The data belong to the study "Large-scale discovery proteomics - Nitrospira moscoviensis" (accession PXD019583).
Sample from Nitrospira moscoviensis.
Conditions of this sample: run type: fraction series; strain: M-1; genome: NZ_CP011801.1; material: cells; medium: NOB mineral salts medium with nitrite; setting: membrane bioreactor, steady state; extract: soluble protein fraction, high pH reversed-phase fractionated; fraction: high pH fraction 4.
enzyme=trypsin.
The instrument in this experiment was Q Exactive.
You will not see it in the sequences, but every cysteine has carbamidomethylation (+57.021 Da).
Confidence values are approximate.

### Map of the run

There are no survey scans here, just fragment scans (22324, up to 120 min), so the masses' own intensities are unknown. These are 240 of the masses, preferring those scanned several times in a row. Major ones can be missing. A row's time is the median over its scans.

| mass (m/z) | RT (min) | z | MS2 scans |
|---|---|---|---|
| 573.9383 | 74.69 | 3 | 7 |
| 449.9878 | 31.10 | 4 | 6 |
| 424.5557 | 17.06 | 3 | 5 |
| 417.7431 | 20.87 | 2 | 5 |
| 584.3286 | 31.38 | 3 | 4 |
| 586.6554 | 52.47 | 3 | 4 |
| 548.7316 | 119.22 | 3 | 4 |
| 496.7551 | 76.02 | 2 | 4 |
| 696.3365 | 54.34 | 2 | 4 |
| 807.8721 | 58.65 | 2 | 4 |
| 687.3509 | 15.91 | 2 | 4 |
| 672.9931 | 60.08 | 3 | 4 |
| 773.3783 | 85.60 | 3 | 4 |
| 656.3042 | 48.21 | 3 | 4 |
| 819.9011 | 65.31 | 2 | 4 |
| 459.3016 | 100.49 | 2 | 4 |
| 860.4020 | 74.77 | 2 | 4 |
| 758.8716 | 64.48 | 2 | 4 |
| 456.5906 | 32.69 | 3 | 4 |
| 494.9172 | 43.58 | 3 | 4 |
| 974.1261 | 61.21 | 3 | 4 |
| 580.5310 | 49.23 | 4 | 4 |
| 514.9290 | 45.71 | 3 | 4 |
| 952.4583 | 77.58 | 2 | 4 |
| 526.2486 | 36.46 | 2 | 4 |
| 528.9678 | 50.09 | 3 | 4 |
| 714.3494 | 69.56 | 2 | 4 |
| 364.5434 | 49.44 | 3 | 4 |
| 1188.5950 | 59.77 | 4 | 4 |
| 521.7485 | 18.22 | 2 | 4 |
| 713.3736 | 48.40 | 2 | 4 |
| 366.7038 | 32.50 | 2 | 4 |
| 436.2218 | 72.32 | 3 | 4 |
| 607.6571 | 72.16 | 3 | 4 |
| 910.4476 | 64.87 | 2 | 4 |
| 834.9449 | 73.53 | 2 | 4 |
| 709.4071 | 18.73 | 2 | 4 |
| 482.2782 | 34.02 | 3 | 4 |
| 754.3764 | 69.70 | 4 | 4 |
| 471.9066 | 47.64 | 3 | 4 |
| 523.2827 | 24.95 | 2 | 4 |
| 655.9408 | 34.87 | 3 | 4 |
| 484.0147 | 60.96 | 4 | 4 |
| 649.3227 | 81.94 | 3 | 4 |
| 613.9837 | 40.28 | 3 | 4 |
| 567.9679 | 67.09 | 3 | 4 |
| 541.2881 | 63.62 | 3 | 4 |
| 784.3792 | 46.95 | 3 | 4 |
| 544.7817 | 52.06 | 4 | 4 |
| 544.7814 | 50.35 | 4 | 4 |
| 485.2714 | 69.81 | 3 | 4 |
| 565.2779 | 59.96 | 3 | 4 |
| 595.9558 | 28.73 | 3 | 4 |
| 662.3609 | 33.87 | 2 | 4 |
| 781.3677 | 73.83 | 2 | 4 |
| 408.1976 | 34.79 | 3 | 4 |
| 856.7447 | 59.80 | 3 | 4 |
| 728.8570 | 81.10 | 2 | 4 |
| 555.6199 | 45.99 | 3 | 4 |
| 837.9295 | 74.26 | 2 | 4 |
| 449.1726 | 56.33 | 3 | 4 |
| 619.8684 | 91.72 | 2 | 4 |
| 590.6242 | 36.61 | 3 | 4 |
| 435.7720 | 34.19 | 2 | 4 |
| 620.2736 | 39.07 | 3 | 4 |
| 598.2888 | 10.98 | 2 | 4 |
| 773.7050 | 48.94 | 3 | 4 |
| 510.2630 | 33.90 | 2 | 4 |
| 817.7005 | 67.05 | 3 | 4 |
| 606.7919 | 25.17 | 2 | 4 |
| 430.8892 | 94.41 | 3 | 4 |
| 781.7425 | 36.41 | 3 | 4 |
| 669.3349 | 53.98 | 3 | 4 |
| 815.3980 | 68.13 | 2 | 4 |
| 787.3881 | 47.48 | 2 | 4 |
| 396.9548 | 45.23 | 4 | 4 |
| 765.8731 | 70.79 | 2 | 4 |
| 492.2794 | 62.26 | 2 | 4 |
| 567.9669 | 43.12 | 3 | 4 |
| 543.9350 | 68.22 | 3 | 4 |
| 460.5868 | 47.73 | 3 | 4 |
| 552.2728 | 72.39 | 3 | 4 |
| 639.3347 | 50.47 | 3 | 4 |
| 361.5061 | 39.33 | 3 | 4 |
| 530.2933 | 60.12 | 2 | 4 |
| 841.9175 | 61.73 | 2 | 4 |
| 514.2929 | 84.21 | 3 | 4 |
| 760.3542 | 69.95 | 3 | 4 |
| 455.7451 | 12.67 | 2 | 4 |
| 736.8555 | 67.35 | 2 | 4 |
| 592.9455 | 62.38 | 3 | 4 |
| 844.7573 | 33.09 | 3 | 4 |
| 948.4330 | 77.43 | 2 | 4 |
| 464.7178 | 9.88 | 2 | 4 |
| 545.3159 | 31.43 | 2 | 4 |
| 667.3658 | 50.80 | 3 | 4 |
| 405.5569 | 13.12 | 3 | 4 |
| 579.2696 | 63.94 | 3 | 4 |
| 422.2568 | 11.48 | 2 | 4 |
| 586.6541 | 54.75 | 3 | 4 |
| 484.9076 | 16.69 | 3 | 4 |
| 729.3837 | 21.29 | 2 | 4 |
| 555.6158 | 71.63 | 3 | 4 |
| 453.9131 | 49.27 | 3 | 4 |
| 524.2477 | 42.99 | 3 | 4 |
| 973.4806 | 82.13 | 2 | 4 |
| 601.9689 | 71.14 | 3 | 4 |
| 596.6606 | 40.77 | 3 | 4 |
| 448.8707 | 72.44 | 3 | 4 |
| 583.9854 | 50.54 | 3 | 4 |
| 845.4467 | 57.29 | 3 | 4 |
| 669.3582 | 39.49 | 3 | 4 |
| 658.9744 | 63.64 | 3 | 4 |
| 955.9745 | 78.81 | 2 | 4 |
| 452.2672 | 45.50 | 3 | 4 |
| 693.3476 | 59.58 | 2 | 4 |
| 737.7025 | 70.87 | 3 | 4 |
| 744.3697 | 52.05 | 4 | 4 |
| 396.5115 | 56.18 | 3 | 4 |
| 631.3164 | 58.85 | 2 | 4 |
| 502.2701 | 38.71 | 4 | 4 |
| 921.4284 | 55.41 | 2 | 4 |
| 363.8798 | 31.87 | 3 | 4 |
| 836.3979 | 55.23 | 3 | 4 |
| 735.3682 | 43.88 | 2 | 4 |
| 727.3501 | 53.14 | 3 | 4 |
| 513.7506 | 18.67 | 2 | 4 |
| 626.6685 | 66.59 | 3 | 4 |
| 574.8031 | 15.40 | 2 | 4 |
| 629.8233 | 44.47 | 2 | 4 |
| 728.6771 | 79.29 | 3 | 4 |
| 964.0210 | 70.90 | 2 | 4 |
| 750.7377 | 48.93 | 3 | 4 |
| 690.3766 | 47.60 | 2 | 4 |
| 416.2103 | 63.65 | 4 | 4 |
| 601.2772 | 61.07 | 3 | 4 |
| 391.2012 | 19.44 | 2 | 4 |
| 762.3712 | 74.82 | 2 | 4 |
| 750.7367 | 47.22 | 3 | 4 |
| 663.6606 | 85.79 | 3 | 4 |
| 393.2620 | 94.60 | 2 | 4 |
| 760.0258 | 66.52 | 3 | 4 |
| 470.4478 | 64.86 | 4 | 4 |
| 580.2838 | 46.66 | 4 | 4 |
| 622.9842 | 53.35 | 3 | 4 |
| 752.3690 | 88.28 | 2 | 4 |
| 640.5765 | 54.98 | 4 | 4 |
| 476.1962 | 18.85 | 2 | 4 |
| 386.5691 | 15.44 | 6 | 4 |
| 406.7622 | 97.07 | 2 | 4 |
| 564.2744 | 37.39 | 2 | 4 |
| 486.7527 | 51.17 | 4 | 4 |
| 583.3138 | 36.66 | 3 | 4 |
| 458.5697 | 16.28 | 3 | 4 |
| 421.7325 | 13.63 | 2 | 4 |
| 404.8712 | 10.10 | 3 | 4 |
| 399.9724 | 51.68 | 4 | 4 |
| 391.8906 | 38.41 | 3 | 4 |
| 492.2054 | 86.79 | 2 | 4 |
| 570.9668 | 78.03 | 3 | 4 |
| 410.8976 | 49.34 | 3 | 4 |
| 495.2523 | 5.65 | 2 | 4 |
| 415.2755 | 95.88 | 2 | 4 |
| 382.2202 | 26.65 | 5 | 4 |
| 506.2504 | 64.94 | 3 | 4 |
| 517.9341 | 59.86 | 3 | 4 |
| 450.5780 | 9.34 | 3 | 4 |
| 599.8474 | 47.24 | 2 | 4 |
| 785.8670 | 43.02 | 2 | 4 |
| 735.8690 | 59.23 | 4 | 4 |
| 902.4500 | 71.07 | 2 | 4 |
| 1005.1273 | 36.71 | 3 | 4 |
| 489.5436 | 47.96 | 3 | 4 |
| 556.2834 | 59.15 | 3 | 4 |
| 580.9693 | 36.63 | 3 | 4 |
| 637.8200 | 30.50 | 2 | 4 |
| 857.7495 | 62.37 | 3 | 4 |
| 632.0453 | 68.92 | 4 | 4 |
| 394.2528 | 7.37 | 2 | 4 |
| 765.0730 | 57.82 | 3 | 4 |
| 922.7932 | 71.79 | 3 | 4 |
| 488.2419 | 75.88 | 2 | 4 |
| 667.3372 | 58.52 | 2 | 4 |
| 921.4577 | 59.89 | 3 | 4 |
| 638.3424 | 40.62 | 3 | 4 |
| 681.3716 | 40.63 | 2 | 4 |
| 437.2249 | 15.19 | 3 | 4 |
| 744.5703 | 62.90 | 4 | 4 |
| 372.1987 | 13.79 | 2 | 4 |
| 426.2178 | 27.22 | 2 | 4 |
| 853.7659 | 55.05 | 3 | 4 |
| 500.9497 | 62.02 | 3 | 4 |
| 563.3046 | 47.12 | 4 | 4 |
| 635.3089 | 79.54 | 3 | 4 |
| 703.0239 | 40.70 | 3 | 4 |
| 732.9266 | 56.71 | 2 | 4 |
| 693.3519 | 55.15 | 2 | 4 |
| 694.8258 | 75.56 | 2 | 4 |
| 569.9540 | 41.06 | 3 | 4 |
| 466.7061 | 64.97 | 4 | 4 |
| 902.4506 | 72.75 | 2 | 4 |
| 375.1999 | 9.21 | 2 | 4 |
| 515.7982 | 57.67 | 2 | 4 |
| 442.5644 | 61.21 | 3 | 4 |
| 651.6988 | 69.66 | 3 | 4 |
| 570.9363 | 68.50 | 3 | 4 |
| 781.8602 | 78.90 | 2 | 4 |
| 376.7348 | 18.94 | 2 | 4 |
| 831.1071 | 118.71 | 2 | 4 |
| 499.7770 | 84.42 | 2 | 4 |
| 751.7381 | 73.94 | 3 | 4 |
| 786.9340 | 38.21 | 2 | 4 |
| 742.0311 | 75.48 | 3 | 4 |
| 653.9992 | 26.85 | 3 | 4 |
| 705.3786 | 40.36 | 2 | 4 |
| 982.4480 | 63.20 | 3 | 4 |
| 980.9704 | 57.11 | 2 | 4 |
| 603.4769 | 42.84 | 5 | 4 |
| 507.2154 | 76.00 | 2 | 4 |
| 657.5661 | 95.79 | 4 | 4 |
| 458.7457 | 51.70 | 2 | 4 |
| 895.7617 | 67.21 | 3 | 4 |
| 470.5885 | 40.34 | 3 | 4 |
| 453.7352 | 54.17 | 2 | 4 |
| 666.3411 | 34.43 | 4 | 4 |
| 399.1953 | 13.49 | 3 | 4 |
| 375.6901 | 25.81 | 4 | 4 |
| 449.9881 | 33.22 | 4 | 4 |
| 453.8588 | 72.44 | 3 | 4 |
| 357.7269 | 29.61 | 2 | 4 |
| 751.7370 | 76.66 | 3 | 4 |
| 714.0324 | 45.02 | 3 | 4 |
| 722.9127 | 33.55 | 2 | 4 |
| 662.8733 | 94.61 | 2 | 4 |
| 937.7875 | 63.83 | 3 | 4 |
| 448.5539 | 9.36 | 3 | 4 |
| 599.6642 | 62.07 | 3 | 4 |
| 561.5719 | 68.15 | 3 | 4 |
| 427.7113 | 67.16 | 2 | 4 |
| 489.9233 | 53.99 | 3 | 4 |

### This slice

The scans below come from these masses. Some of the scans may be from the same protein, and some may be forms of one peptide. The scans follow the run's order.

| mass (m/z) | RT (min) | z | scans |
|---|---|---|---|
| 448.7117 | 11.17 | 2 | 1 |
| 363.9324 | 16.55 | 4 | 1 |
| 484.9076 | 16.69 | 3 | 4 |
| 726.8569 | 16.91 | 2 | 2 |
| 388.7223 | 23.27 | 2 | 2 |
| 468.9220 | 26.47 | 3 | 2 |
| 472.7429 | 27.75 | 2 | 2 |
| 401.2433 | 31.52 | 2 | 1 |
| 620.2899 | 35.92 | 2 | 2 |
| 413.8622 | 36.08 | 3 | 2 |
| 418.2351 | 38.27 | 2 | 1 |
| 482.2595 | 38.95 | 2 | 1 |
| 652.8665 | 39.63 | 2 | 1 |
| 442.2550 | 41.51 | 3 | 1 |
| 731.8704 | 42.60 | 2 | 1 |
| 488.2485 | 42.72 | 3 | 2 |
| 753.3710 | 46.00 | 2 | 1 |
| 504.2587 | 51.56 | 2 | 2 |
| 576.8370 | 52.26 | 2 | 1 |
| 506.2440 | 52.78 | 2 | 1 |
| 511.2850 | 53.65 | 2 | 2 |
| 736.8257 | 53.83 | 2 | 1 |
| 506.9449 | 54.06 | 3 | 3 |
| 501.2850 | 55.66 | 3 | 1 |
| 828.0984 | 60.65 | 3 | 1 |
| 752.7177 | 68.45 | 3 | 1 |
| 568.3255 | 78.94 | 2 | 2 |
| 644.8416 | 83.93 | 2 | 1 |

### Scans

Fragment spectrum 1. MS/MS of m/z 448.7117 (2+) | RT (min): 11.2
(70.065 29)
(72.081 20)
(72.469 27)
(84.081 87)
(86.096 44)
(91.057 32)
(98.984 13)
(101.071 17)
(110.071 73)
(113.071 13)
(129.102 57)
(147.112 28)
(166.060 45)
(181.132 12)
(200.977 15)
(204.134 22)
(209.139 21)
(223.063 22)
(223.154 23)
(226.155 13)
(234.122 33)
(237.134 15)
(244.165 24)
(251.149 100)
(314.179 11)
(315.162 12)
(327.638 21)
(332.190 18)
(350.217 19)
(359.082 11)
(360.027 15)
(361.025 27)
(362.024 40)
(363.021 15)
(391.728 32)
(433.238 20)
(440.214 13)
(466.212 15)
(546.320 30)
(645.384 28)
Peak identities:
84.081	immonium K-NH3
86.096	immonium L/I
129.102	y1-H2O
147.112	y1
204.134	y2
Best match: GMFEDIGK (prob. 0.25)
Protein: DUF5132 domain-containing protein (NITMOv2_4733, A0A0K2GKE5), if the peptide is right

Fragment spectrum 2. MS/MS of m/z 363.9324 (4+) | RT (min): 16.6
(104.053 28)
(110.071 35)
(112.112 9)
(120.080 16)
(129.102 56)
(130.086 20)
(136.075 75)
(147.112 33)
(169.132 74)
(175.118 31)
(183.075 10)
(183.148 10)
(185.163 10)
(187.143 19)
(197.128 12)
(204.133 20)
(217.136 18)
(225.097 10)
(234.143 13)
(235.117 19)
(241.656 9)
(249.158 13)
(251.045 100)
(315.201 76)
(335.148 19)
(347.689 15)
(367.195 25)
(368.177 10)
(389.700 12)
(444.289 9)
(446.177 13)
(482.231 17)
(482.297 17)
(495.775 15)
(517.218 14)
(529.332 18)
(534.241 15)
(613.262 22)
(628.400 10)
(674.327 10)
Peak identities:
110.071	immonium H
136.075	immonium Y
175.118	y1
249.158	a2
335.148	y2
368.177	b6++
446.177	y3-NH3
517.218	y4-NH3
534.241	y4
Best match: IYSHPHAIAQCR (prob. 0.90)
Protein: Bifunctional chorismate mutase/prephenate dehydratase (pheA, A0A0K2G777)

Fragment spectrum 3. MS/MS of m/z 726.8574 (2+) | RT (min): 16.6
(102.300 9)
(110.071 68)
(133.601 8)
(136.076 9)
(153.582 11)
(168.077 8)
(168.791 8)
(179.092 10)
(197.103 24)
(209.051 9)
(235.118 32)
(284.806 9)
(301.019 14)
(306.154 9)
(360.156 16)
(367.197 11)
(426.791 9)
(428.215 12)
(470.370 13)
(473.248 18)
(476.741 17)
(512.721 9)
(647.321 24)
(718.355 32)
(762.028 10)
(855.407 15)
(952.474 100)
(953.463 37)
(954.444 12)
Peak identities:
110.071	immonium H
136.076	immonium Y
235.118	internal-HP
306.154	internal-PHA
428.215	y7++
476.741	y8++
647.321	y5
718.355	y6
952.474	y8
Best match: IYSHPHAIAQCR (prob. 0.90)
Protein: Bifunctional chorismate mutase/prephenate dehydratase (pheA, A0A0K2G777)

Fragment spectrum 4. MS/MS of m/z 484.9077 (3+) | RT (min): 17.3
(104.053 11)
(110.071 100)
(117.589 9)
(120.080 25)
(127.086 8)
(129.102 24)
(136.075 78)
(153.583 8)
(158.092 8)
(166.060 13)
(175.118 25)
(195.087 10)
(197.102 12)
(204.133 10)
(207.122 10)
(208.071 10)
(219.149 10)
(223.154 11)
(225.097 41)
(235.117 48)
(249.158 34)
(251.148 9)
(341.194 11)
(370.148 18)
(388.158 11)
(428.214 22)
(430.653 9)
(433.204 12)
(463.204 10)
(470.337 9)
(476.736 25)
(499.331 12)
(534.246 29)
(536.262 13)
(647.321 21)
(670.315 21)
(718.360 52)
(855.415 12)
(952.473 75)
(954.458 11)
The same neutral mass as scan 3, at another charge. The peaks in common include scan 3's y5, y6, y7++, y8 and y8++.
Peak identities:
110.071	immonium H
136.075	immonium Y
158.092	y1-NH3
175.118	y1
197.102	internal-SH-CO
207.122	internal-HP-CO
225.097	internal-SH
235.117	internal-HP
249.158	a2
370.148	internal-YSH-H2O
388.158	internal-YSH
428.214	y7++
463.204	y3
476.736	y8++
534.246	y4
647.321	y5
670.315	y11++
718.360	y6
855.415	y7
952.473	y8
Best match: IYSHPHAIAQCR (prob. 0.99)
Protein: Bifunctional chorismate mutase/prephenate dehydratase (pheA, A0A0K2G777)

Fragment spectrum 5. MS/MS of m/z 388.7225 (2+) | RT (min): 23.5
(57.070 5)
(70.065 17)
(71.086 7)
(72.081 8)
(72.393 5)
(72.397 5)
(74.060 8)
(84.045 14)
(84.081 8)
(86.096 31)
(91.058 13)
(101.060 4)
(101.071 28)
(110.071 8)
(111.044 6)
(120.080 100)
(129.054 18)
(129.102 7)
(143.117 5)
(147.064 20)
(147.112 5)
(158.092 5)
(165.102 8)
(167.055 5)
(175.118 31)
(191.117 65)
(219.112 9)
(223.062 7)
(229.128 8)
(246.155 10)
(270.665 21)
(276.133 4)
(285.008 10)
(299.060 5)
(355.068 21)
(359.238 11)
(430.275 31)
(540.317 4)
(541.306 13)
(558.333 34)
Peak identities:
84.045	immonium Q-NH3
86.096	immonium L/I
101.071	immonium Q
120.080	immonium F
158.092	y1-NH3
175.118	y1
191.117	a2
219.112	b2
229.128	y2-NH3
246.155	y2
276.133	internal-FQ
359.238	y3
430.275	y4
541.306	y5-NH3
558.333	y5
Best match: AFQALAR (prob. 0.99)
Protein: Outer membrane lipoprotein BamD-like domain-containing protein (NITMOv2_2231, A0A0K2GDF4)

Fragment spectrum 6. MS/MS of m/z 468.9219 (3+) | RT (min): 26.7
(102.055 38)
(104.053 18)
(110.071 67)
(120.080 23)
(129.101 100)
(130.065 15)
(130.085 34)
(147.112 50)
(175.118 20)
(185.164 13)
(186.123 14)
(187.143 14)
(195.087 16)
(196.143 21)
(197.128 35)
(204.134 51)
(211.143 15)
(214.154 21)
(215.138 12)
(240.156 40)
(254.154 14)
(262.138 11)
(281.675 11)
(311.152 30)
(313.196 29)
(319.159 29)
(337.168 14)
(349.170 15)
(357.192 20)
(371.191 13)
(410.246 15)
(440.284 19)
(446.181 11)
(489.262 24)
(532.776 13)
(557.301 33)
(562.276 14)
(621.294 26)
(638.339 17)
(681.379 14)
Peak identities:
102.055	immonium E
129.101	y1-H2O
130.085	y1-NH3
147.112	y1
262.138	y2
Best match: TTLIGNIESLTDK (prob. 0.60)
Protein: Putative NAD(P)H dehydrogenase (Quinone) (NITMOv2_3927, A0A0K2GI69), if the peptide is right

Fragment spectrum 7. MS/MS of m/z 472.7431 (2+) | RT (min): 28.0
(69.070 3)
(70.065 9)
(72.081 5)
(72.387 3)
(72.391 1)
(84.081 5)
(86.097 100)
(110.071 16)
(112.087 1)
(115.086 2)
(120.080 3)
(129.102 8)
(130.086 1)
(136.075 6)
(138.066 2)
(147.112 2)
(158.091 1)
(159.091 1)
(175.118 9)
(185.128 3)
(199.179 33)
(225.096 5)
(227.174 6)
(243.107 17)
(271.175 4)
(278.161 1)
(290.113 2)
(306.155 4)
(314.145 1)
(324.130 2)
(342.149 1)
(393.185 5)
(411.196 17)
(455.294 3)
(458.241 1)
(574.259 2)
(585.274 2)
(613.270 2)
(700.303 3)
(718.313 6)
Peak identities:
70.065	immonium P
86.097	immonium L/I
110.071	immonium H
136.075	immonium Y
199.179	a2
225.096	y2-H2O
227.174	b2
243.107	y2
306.155	internal-PAH
314.145	y3
393.185	y4-H2O
411.196	y4
574.259	y5
700.303	y7-H2O
718.313	y7
Best match: ILGSYPAHS (prob. 0.99)
Protein: Bifunctional chorismate mutase/prephenate dehydratase (pheA, A0A0K2G777)

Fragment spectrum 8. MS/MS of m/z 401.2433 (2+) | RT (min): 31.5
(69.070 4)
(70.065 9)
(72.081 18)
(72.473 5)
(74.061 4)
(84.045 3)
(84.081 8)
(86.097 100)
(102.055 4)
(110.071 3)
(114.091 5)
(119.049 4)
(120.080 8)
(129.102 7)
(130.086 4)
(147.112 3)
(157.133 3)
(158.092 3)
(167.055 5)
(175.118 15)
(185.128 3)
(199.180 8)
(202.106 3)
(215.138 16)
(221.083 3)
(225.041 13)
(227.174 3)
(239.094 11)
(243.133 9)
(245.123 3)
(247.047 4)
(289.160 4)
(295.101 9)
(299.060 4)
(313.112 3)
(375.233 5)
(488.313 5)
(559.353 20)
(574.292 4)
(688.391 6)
Peak identities:
84.045	immonium E-H2O
86.097	immonium L/I
102.055	immonium E
157.133	internal-AL-CO
158.092	y1-NH3
175.118	y1
185.128	internal-AL
199.180	internal-LL-CO
215.138	a2
227.174	internal-LL
243.133	b2
245.123	y2-NH3
375.233	y3
488.313	y4
559.353	y5
688.391	y6
Best match: IEALLSR (prob. 0.85); alternatively LEALISR (prob. 0.15)
Protein: Outer membrane lipoprotein BamD-like domain-containing protein (NITMOv2_2231, A0A0K2GDF4)

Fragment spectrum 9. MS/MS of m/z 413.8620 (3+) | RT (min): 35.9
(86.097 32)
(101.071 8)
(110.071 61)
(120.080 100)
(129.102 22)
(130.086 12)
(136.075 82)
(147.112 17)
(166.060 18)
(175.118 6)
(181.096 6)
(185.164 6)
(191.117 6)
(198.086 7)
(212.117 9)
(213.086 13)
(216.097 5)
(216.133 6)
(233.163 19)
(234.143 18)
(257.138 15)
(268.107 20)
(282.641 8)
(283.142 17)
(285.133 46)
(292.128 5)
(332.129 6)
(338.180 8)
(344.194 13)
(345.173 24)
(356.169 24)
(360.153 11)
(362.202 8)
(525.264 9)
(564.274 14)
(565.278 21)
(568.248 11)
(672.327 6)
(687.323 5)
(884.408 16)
Peak identities:
101.071	immonium Q
110.071	immonium H
120.080	immonium F
129.102	y1-H2O
130.086	y1-NH3
136.075	immonium Y
147.112	y1
191.117	a2
198.086	internal-QS-H2O
213.086	internal-PD
216.097	internal-QS
216.133	y2-H2O
234.143	y2
257.138	internal-FH-CO
285.133	internal-FH
292.128	internal-YQ
344.194	y3-H2O
345.173	y3-NH3
356.169	b3
360.153	internal-PDF
362.202	y3
525.264	y4
568.248	b5
672.327	y5
884.408	y7
Best match: AFHPDFYQSK (prob. 0.99)
Protein: Co-chaperone protein HscB (Hsc20) (hscB, A0A0K2GIA3)

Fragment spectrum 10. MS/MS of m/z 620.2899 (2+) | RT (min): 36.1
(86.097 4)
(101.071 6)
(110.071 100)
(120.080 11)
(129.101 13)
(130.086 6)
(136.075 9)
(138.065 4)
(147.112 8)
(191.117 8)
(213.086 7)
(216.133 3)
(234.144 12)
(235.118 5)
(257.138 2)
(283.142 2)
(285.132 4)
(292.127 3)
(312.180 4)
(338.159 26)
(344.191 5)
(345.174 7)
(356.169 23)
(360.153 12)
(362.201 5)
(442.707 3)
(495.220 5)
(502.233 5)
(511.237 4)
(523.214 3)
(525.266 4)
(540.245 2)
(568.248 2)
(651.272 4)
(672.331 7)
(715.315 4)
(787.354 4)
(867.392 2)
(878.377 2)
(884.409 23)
Same neutral mass as scan 9, in a different charge state and at about the same time. Shared peaks include scan 9's b3, b5, y1, y2, y3, y4, y5 and y7.
Peak identities:
101.071	immonium Q
110.071	immonium H
120.080	immonium F
129.101	y1-H2O
130.086	y1-NH3
136.075	immonium Y
147.112	y1
191.117	a2
213.086	internal-PD
216.133	y2-H2O
234.144	y2
235.118	internal-HP
257.138	internal-FH-CO
285.132	internal-FH
292.127	internal-YQ
338.159	b3-H2O
344.191	y3-H2O
345.174	y3-NH3
356.169	b3
360.153	internal-PDF
362.201	y3
442.707	y7++
502.233	y8-H2O++
511.237	y8++
523.214	internal-PDFY
525.266	y4
568.248	b5
651.272	internal-PDFYQ
672.331	y5
715.315	b6
787.354	y6
878.377	b7
884.409	y7
Best match: AFHPDFYQSK (prob. 0.99)
Protein: Co-chaperone protein HscB (Hsc20) (hscB, A0A0K2GIA3)

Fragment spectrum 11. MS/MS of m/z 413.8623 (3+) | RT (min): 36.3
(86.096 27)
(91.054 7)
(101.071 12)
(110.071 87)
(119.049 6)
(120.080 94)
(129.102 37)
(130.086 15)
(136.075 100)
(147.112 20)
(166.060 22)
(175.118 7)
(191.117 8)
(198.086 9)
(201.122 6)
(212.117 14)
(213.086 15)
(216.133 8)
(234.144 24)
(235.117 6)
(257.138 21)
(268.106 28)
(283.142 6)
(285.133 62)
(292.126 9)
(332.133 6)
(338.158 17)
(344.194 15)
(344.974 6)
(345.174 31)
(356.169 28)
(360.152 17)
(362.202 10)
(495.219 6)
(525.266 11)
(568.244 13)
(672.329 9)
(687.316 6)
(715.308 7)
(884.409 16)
Same neutral mass as scan 10, at another charge and at about the same time. Recurring here: that scan's b5, b6, y1, y2, y3, y4, y5 and y7.
Peak identities:
101.071	immonium Q
110.071	immonium H
120.080	immonium F
129.102	y1-H2O
130.086	y1-NH3
136.075	immonium Y
147.112	y1
191.117	a2
213.086	internal-PD
216.133	y2-H2O
234.144	y2
235.117	internal-HP
257.138	internal-FH-CO
285.133	internal-FH
292.126	internal-YQ
338.158	b3-H2O
344.194	y3-H2O
345.174	y3-NH3
356.169	b3
360.152	internal-PDF
362.202	y3
525.266	y4
568.244	b5
672.329	y5
687.316	a6
715.308	b6
884.409	y7
Best match: AFHPDFYQSK (prob. 0.99)
Protein: Co-chaperone protein HscB (Hsc20) (hscB, A0A0K2GIA3)

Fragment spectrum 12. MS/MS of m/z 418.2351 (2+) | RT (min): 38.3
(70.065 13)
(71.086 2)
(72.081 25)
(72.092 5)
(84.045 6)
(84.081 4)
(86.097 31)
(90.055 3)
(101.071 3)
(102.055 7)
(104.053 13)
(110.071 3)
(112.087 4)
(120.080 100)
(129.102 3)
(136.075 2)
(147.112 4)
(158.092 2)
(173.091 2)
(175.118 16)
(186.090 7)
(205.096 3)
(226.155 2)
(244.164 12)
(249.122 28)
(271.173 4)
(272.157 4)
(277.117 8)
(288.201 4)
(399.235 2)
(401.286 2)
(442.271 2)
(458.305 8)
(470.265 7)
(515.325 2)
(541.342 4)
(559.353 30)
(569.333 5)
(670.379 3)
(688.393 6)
Peak identities:
84.045	immonium E-H2O
86.097	immonium L/I
102.055	immonium E
112.087	immonium R-NH3
120.080	immonium F
158.092	y1-NH3
175.118	y1
249.122	a2
271.173	y2-NH3
272.157	internal-TGL
277.117	b2
288.201	y2
401.286	y3
458.305	y4
541.342	y5-H2O
559.353	y5
670.379	y6-H2O
688.393	y6
Best match: FETGLIR (prob. 0.99)
Protein: Amidophosphoribosyltransferase (purF, A0A0K2GAX0)

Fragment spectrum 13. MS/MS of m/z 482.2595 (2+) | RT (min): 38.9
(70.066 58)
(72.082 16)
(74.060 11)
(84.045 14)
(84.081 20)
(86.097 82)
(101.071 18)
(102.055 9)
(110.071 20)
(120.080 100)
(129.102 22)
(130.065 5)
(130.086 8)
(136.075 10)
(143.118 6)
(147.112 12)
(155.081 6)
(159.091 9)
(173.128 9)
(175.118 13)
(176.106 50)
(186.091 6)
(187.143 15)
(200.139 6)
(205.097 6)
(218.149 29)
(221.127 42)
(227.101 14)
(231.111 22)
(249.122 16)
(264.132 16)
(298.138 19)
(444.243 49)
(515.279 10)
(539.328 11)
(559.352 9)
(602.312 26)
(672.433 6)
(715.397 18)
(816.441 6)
Peak identities:
70.066	immonium P
74.060	immonium T
84.045	immonium E-H2O
84.081	immonium K-NH3
86.097	immonium L/I
102.055	immonium E
120.080	immonium F
129.102	y1-H2O
130.086	y1-NH3
147.112	y1
200.139	y2-H2O
218.149	y2
221.127	a2
227.101	internal-PE
231.111	b2-H2O
249.122	b2
298.138	internal-APE
444.243	y4
515.279	y5
602.312	y6
715.397	y7
816.441	y8
Best match: FTLSAPEAK (prob. 0.99)
Protein: Putative Glycosyl hydrolase, family 13 (NITMOv2_1022, A0A0K2G9C5)

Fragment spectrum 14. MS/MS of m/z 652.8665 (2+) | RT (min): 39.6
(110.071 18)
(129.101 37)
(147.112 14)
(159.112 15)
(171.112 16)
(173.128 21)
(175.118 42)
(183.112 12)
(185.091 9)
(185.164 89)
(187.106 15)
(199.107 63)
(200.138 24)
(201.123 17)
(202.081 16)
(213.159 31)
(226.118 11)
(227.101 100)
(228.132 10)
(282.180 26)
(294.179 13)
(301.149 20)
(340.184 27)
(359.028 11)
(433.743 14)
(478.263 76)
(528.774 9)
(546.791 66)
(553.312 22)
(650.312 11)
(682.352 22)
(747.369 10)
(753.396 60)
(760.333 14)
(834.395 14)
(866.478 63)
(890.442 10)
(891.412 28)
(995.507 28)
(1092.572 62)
Peak identities:
110.071	immonium H
175.118	y1
185.164	a2
199.107	internal-PE-CO
213.159	b2
227.101	internal-PE
340.184	internal-PEL
433.743	y7++
546.791	y9++
553.312	y4
682.352	y5
753.396	y6
866.478	y7
1092.572	y9
Best match: IVPELAEQHIR (prob. 0.99)
Protein: Putative Response regulator, CheY like (Modular protein) (NITMOv2_2469, A0A0K2GE55)
Probably mixed in: VSNLGSGPDPSFK (2+), giving y1 147.112, b2 187.106, y2 294.179, b3 301.149, y4 478.263, y8 834.395, y9 891.412

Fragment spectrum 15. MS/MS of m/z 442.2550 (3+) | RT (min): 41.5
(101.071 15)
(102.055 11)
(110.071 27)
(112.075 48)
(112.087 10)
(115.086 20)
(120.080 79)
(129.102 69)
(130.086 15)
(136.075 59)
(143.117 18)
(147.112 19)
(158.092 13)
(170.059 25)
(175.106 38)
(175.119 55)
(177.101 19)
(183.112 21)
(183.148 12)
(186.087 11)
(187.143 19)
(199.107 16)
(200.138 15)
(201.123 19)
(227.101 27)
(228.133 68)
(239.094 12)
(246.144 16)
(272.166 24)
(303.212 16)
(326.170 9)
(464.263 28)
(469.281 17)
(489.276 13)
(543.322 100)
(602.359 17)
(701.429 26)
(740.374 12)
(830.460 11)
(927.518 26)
Peak identities:
102.055	immonium E
112.087	immonium R-NH3
158.092	y1-NH3
175.119	y1
200.138	a2
228.133	b2
303.212	y2
326.170	internal-VPE
464.263	y8++
489.276	y4
602.359	y5
701.429	y6
830.460	y7
927.518	y8
Best match: LNAVPEVLEGKR (prob. 0.99)
Protein: Amidophosphoribosyltransferase (purF, A0A0K2GAX0)

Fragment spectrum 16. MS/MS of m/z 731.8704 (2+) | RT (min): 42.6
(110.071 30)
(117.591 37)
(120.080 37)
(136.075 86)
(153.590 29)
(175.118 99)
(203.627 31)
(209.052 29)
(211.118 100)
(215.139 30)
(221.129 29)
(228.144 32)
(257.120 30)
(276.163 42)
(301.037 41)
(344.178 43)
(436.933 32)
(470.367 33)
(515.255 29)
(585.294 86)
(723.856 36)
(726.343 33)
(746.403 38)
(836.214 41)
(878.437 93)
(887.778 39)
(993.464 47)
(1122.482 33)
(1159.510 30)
Peak identities:
120.080	immonium F
175.118	y1
211.118	b2-NH3
228.144	b2
276.163	y2
585.294	b5
878.437	y7
993.464	y8
Best match: ARIEDNLNNFTR (prob. 0.90)
Protein: Bifunctional chorismate mutase/prephenate dehydratase (pheA, A0A0K2G777)

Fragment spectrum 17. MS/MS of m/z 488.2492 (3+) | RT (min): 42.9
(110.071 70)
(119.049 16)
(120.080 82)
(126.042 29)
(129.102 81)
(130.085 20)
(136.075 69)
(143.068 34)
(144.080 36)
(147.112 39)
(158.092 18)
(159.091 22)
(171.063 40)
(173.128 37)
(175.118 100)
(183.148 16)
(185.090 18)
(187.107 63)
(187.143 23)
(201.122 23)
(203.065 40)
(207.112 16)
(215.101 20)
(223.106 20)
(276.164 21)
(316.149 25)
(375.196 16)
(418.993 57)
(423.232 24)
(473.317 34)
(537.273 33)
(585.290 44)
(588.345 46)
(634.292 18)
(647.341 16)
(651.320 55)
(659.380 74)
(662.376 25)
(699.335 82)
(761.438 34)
The same neutral mass as scan 16, at another charge and at about the same time. Recurring here: scan 16's b5, y1 and y2.
Peak identities:
120.080	immonium F
158.092	y1-NH3
175.118	y1
276.164	y2
423.232	y3
537.273	y4
585.290	b5
634.292	y5-NH3
651.320	y5
699.335	b6
Best match: ARIEDNLNNFTR (prob. 0.99)
Protein: Bifunctional chorismate mutase/prephenate dehydratase (pheA, A0A0K2G777)

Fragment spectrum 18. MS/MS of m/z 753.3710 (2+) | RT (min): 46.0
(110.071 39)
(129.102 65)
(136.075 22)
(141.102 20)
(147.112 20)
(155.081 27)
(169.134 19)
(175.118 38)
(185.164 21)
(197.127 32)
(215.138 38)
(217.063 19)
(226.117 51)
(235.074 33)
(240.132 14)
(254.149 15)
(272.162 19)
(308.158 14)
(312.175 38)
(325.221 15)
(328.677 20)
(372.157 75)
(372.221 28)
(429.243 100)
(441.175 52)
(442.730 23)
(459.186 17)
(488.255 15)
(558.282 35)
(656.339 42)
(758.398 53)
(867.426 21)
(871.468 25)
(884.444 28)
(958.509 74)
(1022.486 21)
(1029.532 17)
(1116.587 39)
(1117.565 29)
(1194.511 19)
Peak identities:
129.102	y1-H2O
147.112	y1
215.138	a2
372.157	b3-H2O
372.221	y3
429.243	y4
459.186	b4-H2O
558.282	y5
758.398	y7
958.509	y9
1116.587	y11
Best match: EIM(+15.99)SASLSLEGPQK (prob. 0.90)
Protein: Bifunctional chorismate mutase/prephenate dehydratase (pheA, A0A0K2G777)

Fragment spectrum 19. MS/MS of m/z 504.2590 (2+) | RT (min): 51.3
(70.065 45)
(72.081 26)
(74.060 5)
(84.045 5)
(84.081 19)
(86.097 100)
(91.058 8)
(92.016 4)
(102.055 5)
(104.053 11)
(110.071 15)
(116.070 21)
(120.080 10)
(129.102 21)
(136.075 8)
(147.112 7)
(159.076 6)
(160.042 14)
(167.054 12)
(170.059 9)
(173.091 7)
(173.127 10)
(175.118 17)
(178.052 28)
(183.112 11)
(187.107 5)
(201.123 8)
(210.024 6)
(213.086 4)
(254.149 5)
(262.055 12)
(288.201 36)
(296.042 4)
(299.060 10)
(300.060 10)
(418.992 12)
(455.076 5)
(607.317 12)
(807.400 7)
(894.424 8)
Peak identities:
84.045	immonium E-H2O
86.097	immonium L/I
102.055	immonium E
120.080	immonium F
173.127	a2
175.118	y1
183.112	b2-H2O
201.123	b2
254.149	b3-H2O
288.201	y2
607.317	y5
807.400	y7
894.424	y8
Best match: LSAEGFDIR (prob. 0.99)
Protein: Putative Inositol-phosphate phosphatase (NITMOv2_4820, A0A0K2GJQ6)

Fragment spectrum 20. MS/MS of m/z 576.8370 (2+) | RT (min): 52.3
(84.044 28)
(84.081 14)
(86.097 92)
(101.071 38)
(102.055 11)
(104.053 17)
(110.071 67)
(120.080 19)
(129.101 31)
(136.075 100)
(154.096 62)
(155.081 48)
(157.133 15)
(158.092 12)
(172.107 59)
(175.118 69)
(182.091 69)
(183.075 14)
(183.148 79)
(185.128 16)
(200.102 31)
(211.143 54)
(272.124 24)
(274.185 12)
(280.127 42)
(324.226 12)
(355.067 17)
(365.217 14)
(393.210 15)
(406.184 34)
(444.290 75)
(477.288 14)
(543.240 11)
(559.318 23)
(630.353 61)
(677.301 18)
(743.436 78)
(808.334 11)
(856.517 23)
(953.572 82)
Peak identities:
84.044	immonium Q-NH3
86.097	immonium L/I
101.071	a1
157.133	internal-LA-CO
158.092	y1-NH3
172.107	a2
175.118	y1
182.091	b2-H2O
183.075	b2-NH3
183.148	internal-PL-CO
185.128	internal-LA
200.102	b2
211.143	internal-PL
274.185	y2
280.127	b3-NH3
324.226	internal-PLL
393.210	b4-NH3
444.290	y4
477.288	y9++
559.318	y5
630.353	y6
743.436	y7
856.517	y8
953.572	y9
Best match: QAPLLADGIVR (prob. 0.99)
Protein: Putative Response regulator, CheY like (Modular protein) (NITMOv2_2469, A0A0K2GE55)

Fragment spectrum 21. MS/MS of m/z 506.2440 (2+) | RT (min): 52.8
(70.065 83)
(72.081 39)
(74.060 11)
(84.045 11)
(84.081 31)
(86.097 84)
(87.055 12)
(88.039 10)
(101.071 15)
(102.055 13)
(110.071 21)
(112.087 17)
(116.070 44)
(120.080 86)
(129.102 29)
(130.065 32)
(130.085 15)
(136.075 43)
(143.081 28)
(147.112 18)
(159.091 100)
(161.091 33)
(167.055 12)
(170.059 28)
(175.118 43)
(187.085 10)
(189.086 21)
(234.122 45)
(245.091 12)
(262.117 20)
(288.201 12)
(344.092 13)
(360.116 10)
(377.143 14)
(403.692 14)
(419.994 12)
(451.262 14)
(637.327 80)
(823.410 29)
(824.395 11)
Peak identities:
74.060	immonium T
84.045	immonium E-H2O
86.097	immonium L/I
102.055	immonium E
112.087	immonium R-NH3
136.075	immonium Y
159.091	immonium W
161.091	a2
175.118	y1
189.086	b2
288.201	y2
403.692	y6-NH3++
451.262	y3
637.327	y5
823.410	y6
Best match: STWGEYLR (prob. 0.99)
Protein: Putative SAM-dependent methyltransferase (NITMOv2_3500, A0A0K2GH06)

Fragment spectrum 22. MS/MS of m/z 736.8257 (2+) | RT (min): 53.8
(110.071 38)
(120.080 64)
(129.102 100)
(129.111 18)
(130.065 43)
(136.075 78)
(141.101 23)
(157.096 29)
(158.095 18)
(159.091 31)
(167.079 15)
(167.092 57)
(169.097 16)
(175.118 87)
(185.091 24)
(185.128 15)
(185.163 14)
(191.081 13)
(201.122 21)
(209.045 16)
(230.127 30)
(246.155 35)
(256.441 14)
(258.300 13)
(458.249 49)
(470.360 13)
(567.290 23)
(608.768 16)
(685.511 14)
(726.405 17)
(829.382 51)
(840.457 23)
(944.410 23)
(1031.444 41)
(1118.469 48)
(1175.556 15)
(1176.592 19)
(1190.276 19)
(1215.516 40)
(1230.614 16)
Peak identities:
129.111	immonium R
159.091	immonium W
175.118	y1
230.127	a2
458.249	y3
829.382	y6
944.410	y7
1031.444	y8
1118.469	y9
1215.516	y10
Best match: WAPSSN(+0.98)NEQPWR (prob. 0.98)
Protein: Nitroreductase (NITMOv2_0027, A0A0K2G684)

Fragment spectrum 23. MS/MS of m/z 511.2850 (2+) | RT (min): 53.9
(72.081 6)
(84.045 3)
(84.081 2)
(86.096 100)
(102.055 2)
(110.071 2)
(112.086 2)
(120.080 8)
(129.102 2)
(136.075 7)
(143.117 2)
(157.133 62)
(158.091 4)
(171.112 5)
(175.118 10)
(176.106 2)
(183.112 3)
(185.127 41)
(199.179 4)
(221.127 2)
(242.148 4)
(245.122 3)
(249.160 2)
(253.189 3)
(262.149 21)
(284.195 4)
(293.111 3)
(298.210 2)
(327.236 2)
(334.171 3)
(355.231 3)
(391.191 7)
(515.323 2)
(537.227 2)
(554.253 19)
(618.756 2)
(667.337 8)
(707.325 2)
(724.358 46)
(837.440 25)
Peak identities:
84.045	immonium E-H2O
86.096	immonium L/I
102.055	immonium E
112.086	immonium R-NH3
136.075	immonium Y
143.117	internal-LG-CO
157.133	a2
158.091	y1-NH3
171.112	internal-LG
175.118	y1
185.127	b2
245.122	y2-NH3
262.149	y2
284.195	internal-LLG
293.111	internal-YE
298.210	b3
327.236	a4
334.171	y5++
355.231	b4
391.191	y3
537.227	y4-NH3
554.253	y4
667.337	y5
707.325	y6-NH3
724.358	y6
837.440	y7
Best match: ALLGLYESR (prob. 0.99)
Protein: Outer membrane lipoprotein BamD-like domain-containing protein (NITMOv2_2231, A0A0K2GDF4)

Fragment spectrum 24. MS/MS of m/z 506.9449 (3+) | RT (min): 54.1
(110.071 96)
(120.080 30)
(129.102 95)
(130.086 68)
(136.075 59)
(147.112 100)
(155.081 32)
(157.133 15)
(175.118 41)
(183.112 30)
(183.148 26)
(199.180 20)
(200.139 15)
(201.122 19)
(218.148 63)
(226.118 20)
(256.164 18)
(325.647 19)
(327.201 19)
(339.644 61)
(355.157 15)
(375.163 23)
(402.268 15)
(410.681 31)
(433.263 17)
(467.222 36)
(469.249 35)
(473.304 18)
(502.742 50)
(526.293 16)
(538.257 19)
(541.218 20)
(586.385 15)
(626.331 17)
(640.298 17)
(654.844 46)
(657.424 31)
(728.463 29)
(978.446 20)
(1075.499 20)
Peak identities:
110.071	immonium H
129.102	y1-H2O
130.086	y1-NH3
147.112	y1
155.081	internal-PG
183.148	a2
200.139	y2-H2O
201.122	y2-NH3
218.148	y2
226.118	internal-PGA
256.164	internal-AAL
327.201	internal-AALA
355.157	internal-PGAE
402.268	y4
433.263	y9++
467.222	b10++
469.249	y15+++
473.304	y5
526.293	y11++
541.218	internal-PGAEGE
586.385	y6
626.331	y13++
654.844	y14++
657.424	y7
728.463	y8
Best match: LPGAEGEHAALAALAK (prob. 0.99)
Protein: Uncharacterized protein (NITMOv2_4828, A0A0K2GJT0)

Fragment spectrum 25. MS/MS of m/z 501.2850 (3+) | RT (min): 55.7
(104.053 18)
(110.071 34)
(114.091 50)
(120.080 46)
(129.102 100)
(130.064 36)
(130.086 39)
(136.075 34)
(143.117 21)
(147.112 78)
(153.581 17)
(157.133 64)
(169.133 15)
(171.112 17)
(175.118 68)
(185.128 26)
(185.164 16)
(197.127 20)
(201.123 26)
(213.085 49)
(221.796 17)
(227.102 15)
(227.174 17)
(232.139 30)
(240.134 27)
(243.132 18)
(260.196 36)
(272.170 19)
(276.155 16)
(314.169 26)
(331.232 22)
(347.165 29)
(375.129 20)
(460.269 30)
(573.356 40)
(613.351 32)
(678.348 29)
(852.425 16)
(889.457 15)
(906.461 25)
Peak identities:
129.102	y1-H2O
130.086	y1-NH3
147.112	y1
260.196	y2
314.169	internal-LEA
331.232	y3
460.269	y4
573.356	y5
613.351	b5
Best match: KIEELSTQLEALK (prob. 0.99)
Protein: Outer membrane lipoprotein BamD-like domain-containing protein (NITMOv2_2231, A0A0K2GDF4)

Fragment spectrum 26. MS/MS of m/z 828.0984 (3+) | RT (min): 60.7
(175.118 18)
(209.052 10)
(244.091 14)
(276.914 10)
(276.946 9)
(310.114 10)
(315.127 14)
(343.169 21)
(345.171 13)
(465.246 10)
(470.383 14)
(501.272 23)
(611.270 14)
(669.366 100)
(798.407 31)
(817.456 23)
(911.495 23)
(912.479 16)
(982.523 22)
Peak identities:
175.118	y1
244.091	internal-QD
310.114	internal-HGD
315.127	internal-AQD
501.272	y5
669.366	y7
798.407	y8
817.456	b8
911.495	y9
982.523	y10
Best match: IAPLHGDLPQAAQDAAIEPAPAGTR via the M+2 peak (prob. 0.90)
Protein: ATP-dependent RNA helicase HrpB (hrpB, A0A0K2GCM0)

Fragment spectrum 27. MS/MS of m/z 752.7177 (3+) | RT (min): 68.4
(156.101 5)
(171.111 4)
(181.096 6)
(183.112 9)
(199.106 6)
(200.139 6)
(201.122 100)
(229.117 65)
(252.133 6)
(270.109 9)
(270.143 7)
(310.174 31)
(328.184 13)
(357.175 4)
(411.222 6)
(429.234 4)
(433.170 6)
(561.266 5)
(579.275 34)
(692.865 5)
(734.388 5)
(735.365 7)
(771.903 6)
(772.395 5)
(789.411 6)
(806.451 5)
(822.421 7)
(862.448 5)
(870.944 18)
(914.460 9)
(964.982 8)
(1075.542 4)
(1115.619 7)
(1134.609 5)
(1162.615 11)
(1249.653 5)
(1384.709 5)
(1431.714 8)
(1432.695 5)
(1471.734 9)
Peak identities:
171.111	internal-PT-CO
181.096	internal-PT-H2O
199.106	internal-PT
201.122	a2
229.117	b2
252.133	internal-PTA-H2O
270.109	internal-GPD
270.143	internal-PTA
310.174	y2
328.184	b3
357.175	internal-SPTA
411.222	b4-H2O
429.234	b4
433.170	internal-PGDY
561.266	y5-H2O
579.275	y5
692.865	y13++
771.903	y15++
772.395	y7-NH3
789.411	y7
822.421	y16++
862.448	y17-NH3++
870.944	y17++
914.460	y18++
964.982	y19++
1115.619	y10
1384.709	y13
1471.734	y14
Best match: DIVTSPTASGPDGRLPLPGDYK (prob. 0.99)
Protein: Hemoglobin-like protein HbN (Modular protein) (Modular protein) (NITMOv2_4131, A0A0K2GHS1) (or a close relative)

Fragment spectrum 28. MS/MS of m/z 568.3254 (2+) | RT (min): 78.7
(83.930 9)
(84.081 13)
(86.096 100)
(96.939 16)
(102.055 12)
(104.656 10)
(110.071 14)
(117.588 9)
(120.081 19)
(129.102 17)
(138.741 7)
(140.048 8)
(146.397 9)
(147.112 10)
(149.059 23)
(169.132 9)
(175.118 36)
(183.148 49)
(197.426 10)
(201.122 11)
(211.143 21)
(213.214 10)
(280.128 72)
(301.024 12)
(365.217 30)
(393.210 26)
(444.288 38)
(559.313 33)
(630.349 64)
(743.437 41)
Against scan 20, the neutral mass is about 17.02 Da lighter. Shared peaks include that scan's y1, y4, y5, y6 and y7.
Peak identities:
86.096	immonium L/I
175.118	y1
183.148	internal-PL-CO
211.143	internal-PL
280.128	b3
365.217	a4
393.210	b4
444.288	y4
559.313	y5
630.349	y6
743.437	y7
Best match: (-17.03)-QAPLLADGIVR (prob. 0.99)
Protein: Putative Response regulator, CheY like (Modular protein) (NITMOv2_2469, A0A0K2GE55)

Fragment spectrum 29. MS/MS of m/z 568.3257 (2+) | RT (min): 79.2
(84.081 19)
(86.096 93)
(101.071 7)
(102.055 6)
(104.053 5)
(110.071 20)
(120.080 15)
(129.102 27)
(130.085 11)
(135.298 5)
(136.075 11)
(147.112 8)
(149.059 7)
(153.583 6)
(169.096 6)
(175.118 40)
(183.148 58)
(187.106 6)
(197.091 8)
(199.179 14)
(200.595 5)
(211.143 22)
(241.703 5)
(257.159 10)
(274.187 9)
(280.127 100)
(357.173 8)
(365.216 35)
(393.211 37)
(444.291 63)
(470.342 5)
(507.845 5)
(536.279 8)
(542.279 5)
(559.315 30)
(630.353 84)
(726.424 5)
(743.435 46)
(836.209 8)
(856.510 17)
The same precursor as scan 28 and at about the same time. The peaks in common include that scan's b3, b4, y1, y4, y5, y6 and y7.
Peak identities:
86.096	immonium L/I
101.071	immonium Q
169.096	internal-AP
175.118	y1
183.148	internal-PL-CO
211.143	internal-PL
257.159	y2-NH3
274.187	y2
280.127	b3
357.173	internal-LADG
365.216	a4
393.211	b4
444.291	y4
559.315	y5
630.353	y6
743.435	y7
856.510	y8
Best match: (-17.03)-QAPLLADGIVR (prob. 0.99)
Protein: Putative Response regulator, CheY like (Modular protein) (NITMOv2_2469, A0A0K2GE55)

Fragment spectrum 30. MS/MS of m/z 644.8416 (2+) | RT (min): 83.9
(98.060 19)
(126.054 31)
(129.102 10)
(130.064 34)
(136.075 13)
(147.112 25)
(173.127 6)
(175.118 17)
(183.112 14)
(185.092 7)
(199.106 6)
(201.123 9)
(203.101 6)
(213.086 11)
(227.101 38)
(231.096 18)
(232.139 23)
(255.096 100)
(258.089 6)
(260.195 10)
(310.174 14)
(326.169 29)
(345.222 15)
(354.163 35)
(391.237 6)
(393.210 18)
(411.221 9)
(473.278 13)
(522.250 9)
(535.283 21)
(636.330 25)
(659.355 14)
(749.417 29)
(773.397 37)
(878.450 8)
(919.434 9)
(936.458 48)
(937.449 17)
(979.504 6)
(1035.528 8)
Peak identities:
129.102	y1-H2O
147.112	y1
183.112	a2
260.195	y2
310.174	b3
391.237	y3
393.210	b4-H2O
411.221	b4
522.250	b5-H2O
535.283	y5
636.330	y6
749.417	y7
878.450	y8
979.504	y9
Best match: (-17.03)-QVVTELTGSMIK (prob. 0.99)
Protein: Putative Response regulator, CheY like (Modular protein) (NITMOv2_2469, A0A0K2GE55)

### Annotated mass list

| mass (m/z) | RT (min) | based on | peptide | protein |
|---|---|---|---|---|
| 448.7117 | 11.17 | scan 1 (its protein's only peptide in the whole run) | GMFEDIGK (only a guess) | DUF5132 domain-containing protein (A0A0K2GKE5), if the peptide is right (rests on one peptide) |
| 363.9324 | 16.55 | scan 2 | IYSHPHAIAQCR | pheA |
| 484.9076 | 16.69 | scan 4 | IYSHPHAIAQCR | pheA |
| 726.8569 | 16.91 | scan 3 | IYSHPHAIAQCR | pheA |
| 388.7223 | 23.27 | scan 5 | AFQALAR | Outer membrane lipoprotein BamD-like domain-containing protein (A0A0K2GDF4) |
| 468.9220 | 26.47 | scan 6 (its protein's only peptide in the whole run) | TTLIGNIESLTDK (uncertain) | Putative NAD(P)H dehydrogenase (Quinone) (A0A0K2GI69), if the peptide is right (rests on one peptide) |
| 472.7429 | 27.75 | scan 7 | ILGSYPAHS | pheA |
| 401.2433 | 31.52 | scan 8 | IEALLSR | Outer membrane lipoprotein BamD-like domain-containing protein (A0A0K2GDF4) |
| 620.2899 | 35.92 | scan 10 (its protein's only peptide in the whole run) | AFHPDFYQSK | hscB (rests on one peptide) |
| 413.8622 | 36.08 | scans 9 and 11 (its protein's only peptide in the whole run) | AFHPDFYQSK | hscB (rests on one peptide) |
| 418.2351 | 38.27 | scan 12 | FETGLIR | purF |
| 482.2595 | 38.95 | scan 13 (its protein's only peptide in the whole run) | FTLSAPEAK | Putative Glycosyl hydrolase, family 13 (A0A0K2G9C5) (rests on one peptide) |
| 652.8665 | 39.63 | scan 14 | IVPELAEQHIR | Putative Response regulator, CheY like (Modular protein) (A0A0K2GE55) |
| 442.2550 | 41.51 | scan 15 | LNAVPEVLEGKR | purF |
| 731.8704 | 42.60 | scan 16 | ARIEDNLNNFTR | pheA |
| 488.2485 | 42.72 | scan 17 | ARIEDNLNNFTR | pheA |
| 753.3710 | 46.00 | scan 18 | EIM(+15.99)SASLSLEGPQK | pheA |
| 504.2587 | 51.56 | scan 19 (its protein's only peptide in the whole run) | LSAEGFDIR | Putative Inositol-phosphate phosphatase (A0A0K2GJQ6) (rests on one peptide) |
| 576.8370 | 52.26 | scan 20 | QAPLLADGIVR | Putative Response regulator, CheY like (Modular protein) (A0A0K2GE55) |
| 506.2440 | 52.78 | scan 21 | STWGEYLR | Putative SAM-dependent methyltransferase (A0A0K2GH06) |
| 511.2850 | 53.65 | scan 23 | ALLGLYESR | Outer membrane lipoprotein BamD-like domain-containing protein (A0A0K2GDF4) |
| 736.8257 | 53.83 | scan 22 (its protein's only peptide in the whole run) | WAPSSN(+0.98)NEQPWR | Nitroreductase (A0A0K2G684) (rests on one peptide) |
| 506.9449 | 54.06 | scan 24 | LPGAEGEHAALAALAK | Uncharacterized protein (A0A0K2GJT0) |
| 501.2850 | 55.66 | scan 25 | KIEELSTQLEALK | Outer membrane lipoprotein BamD-like domain-containing protein (A0A0K2GDF4) |
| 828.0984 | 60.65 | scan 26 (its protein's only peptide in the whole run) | IAPLHGDLPQAAQDAAIEPAPAGTR via the M+2 peak | hrpB (rests on one peptide) |
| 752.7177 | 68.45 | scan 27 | DIVTSPTASGPDGRLPLPGDYK | Hemoglobin-like protein HbN (Modular protein) (Modular protein) (A0A0K2GHS1) (or a close relative) |
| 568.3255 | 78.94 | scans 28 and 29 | (-17.03)-QAPLLADGIVR | Putative Response regulator, CheY like (Modular protein) (A0A0K2GE55) |
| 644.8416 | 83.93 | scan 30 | (-17.03)-QVVTELTGSMIK | Putative Response regulator, CheY like (Modular protein) (A0A0K2GE55) |

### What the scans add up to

- Scans 2, 3, 4, 7, 16, 17 and 18: 4 peptides of Bifunctional chorismate mutase/prephenate dehydratase (pheA, A0A0K2G777). These scans cover residues 78-91, 188-199, 249-260 and 350-358 of its 358 residues.
- Scans 5, 8, 23 and 25: 4 peptides of Outer membrane lipoprotein BamD-like domain-containing protein (NITMOv2_2231, A0A0K2GDF4). These scans cover residues 41-47, 70-78, 182-188 and 214-226 of its 254 residues.
- Scans 12 and 15: 2 peptides of Amidophosphoribosyltransferase (purF, A0A0K2GAX0). These scans cover residues 315-321 and 345-356 of its 476 residues.
- Scans 14, 20, 28, 29 and 30: 3 peptides of Putative Response regulator, CheY like (Modular protein) (NITMOv2_2469, A0A0K2GE55). These scans cover residues 275-286, 331-341 and 355-365 of its 382 residues.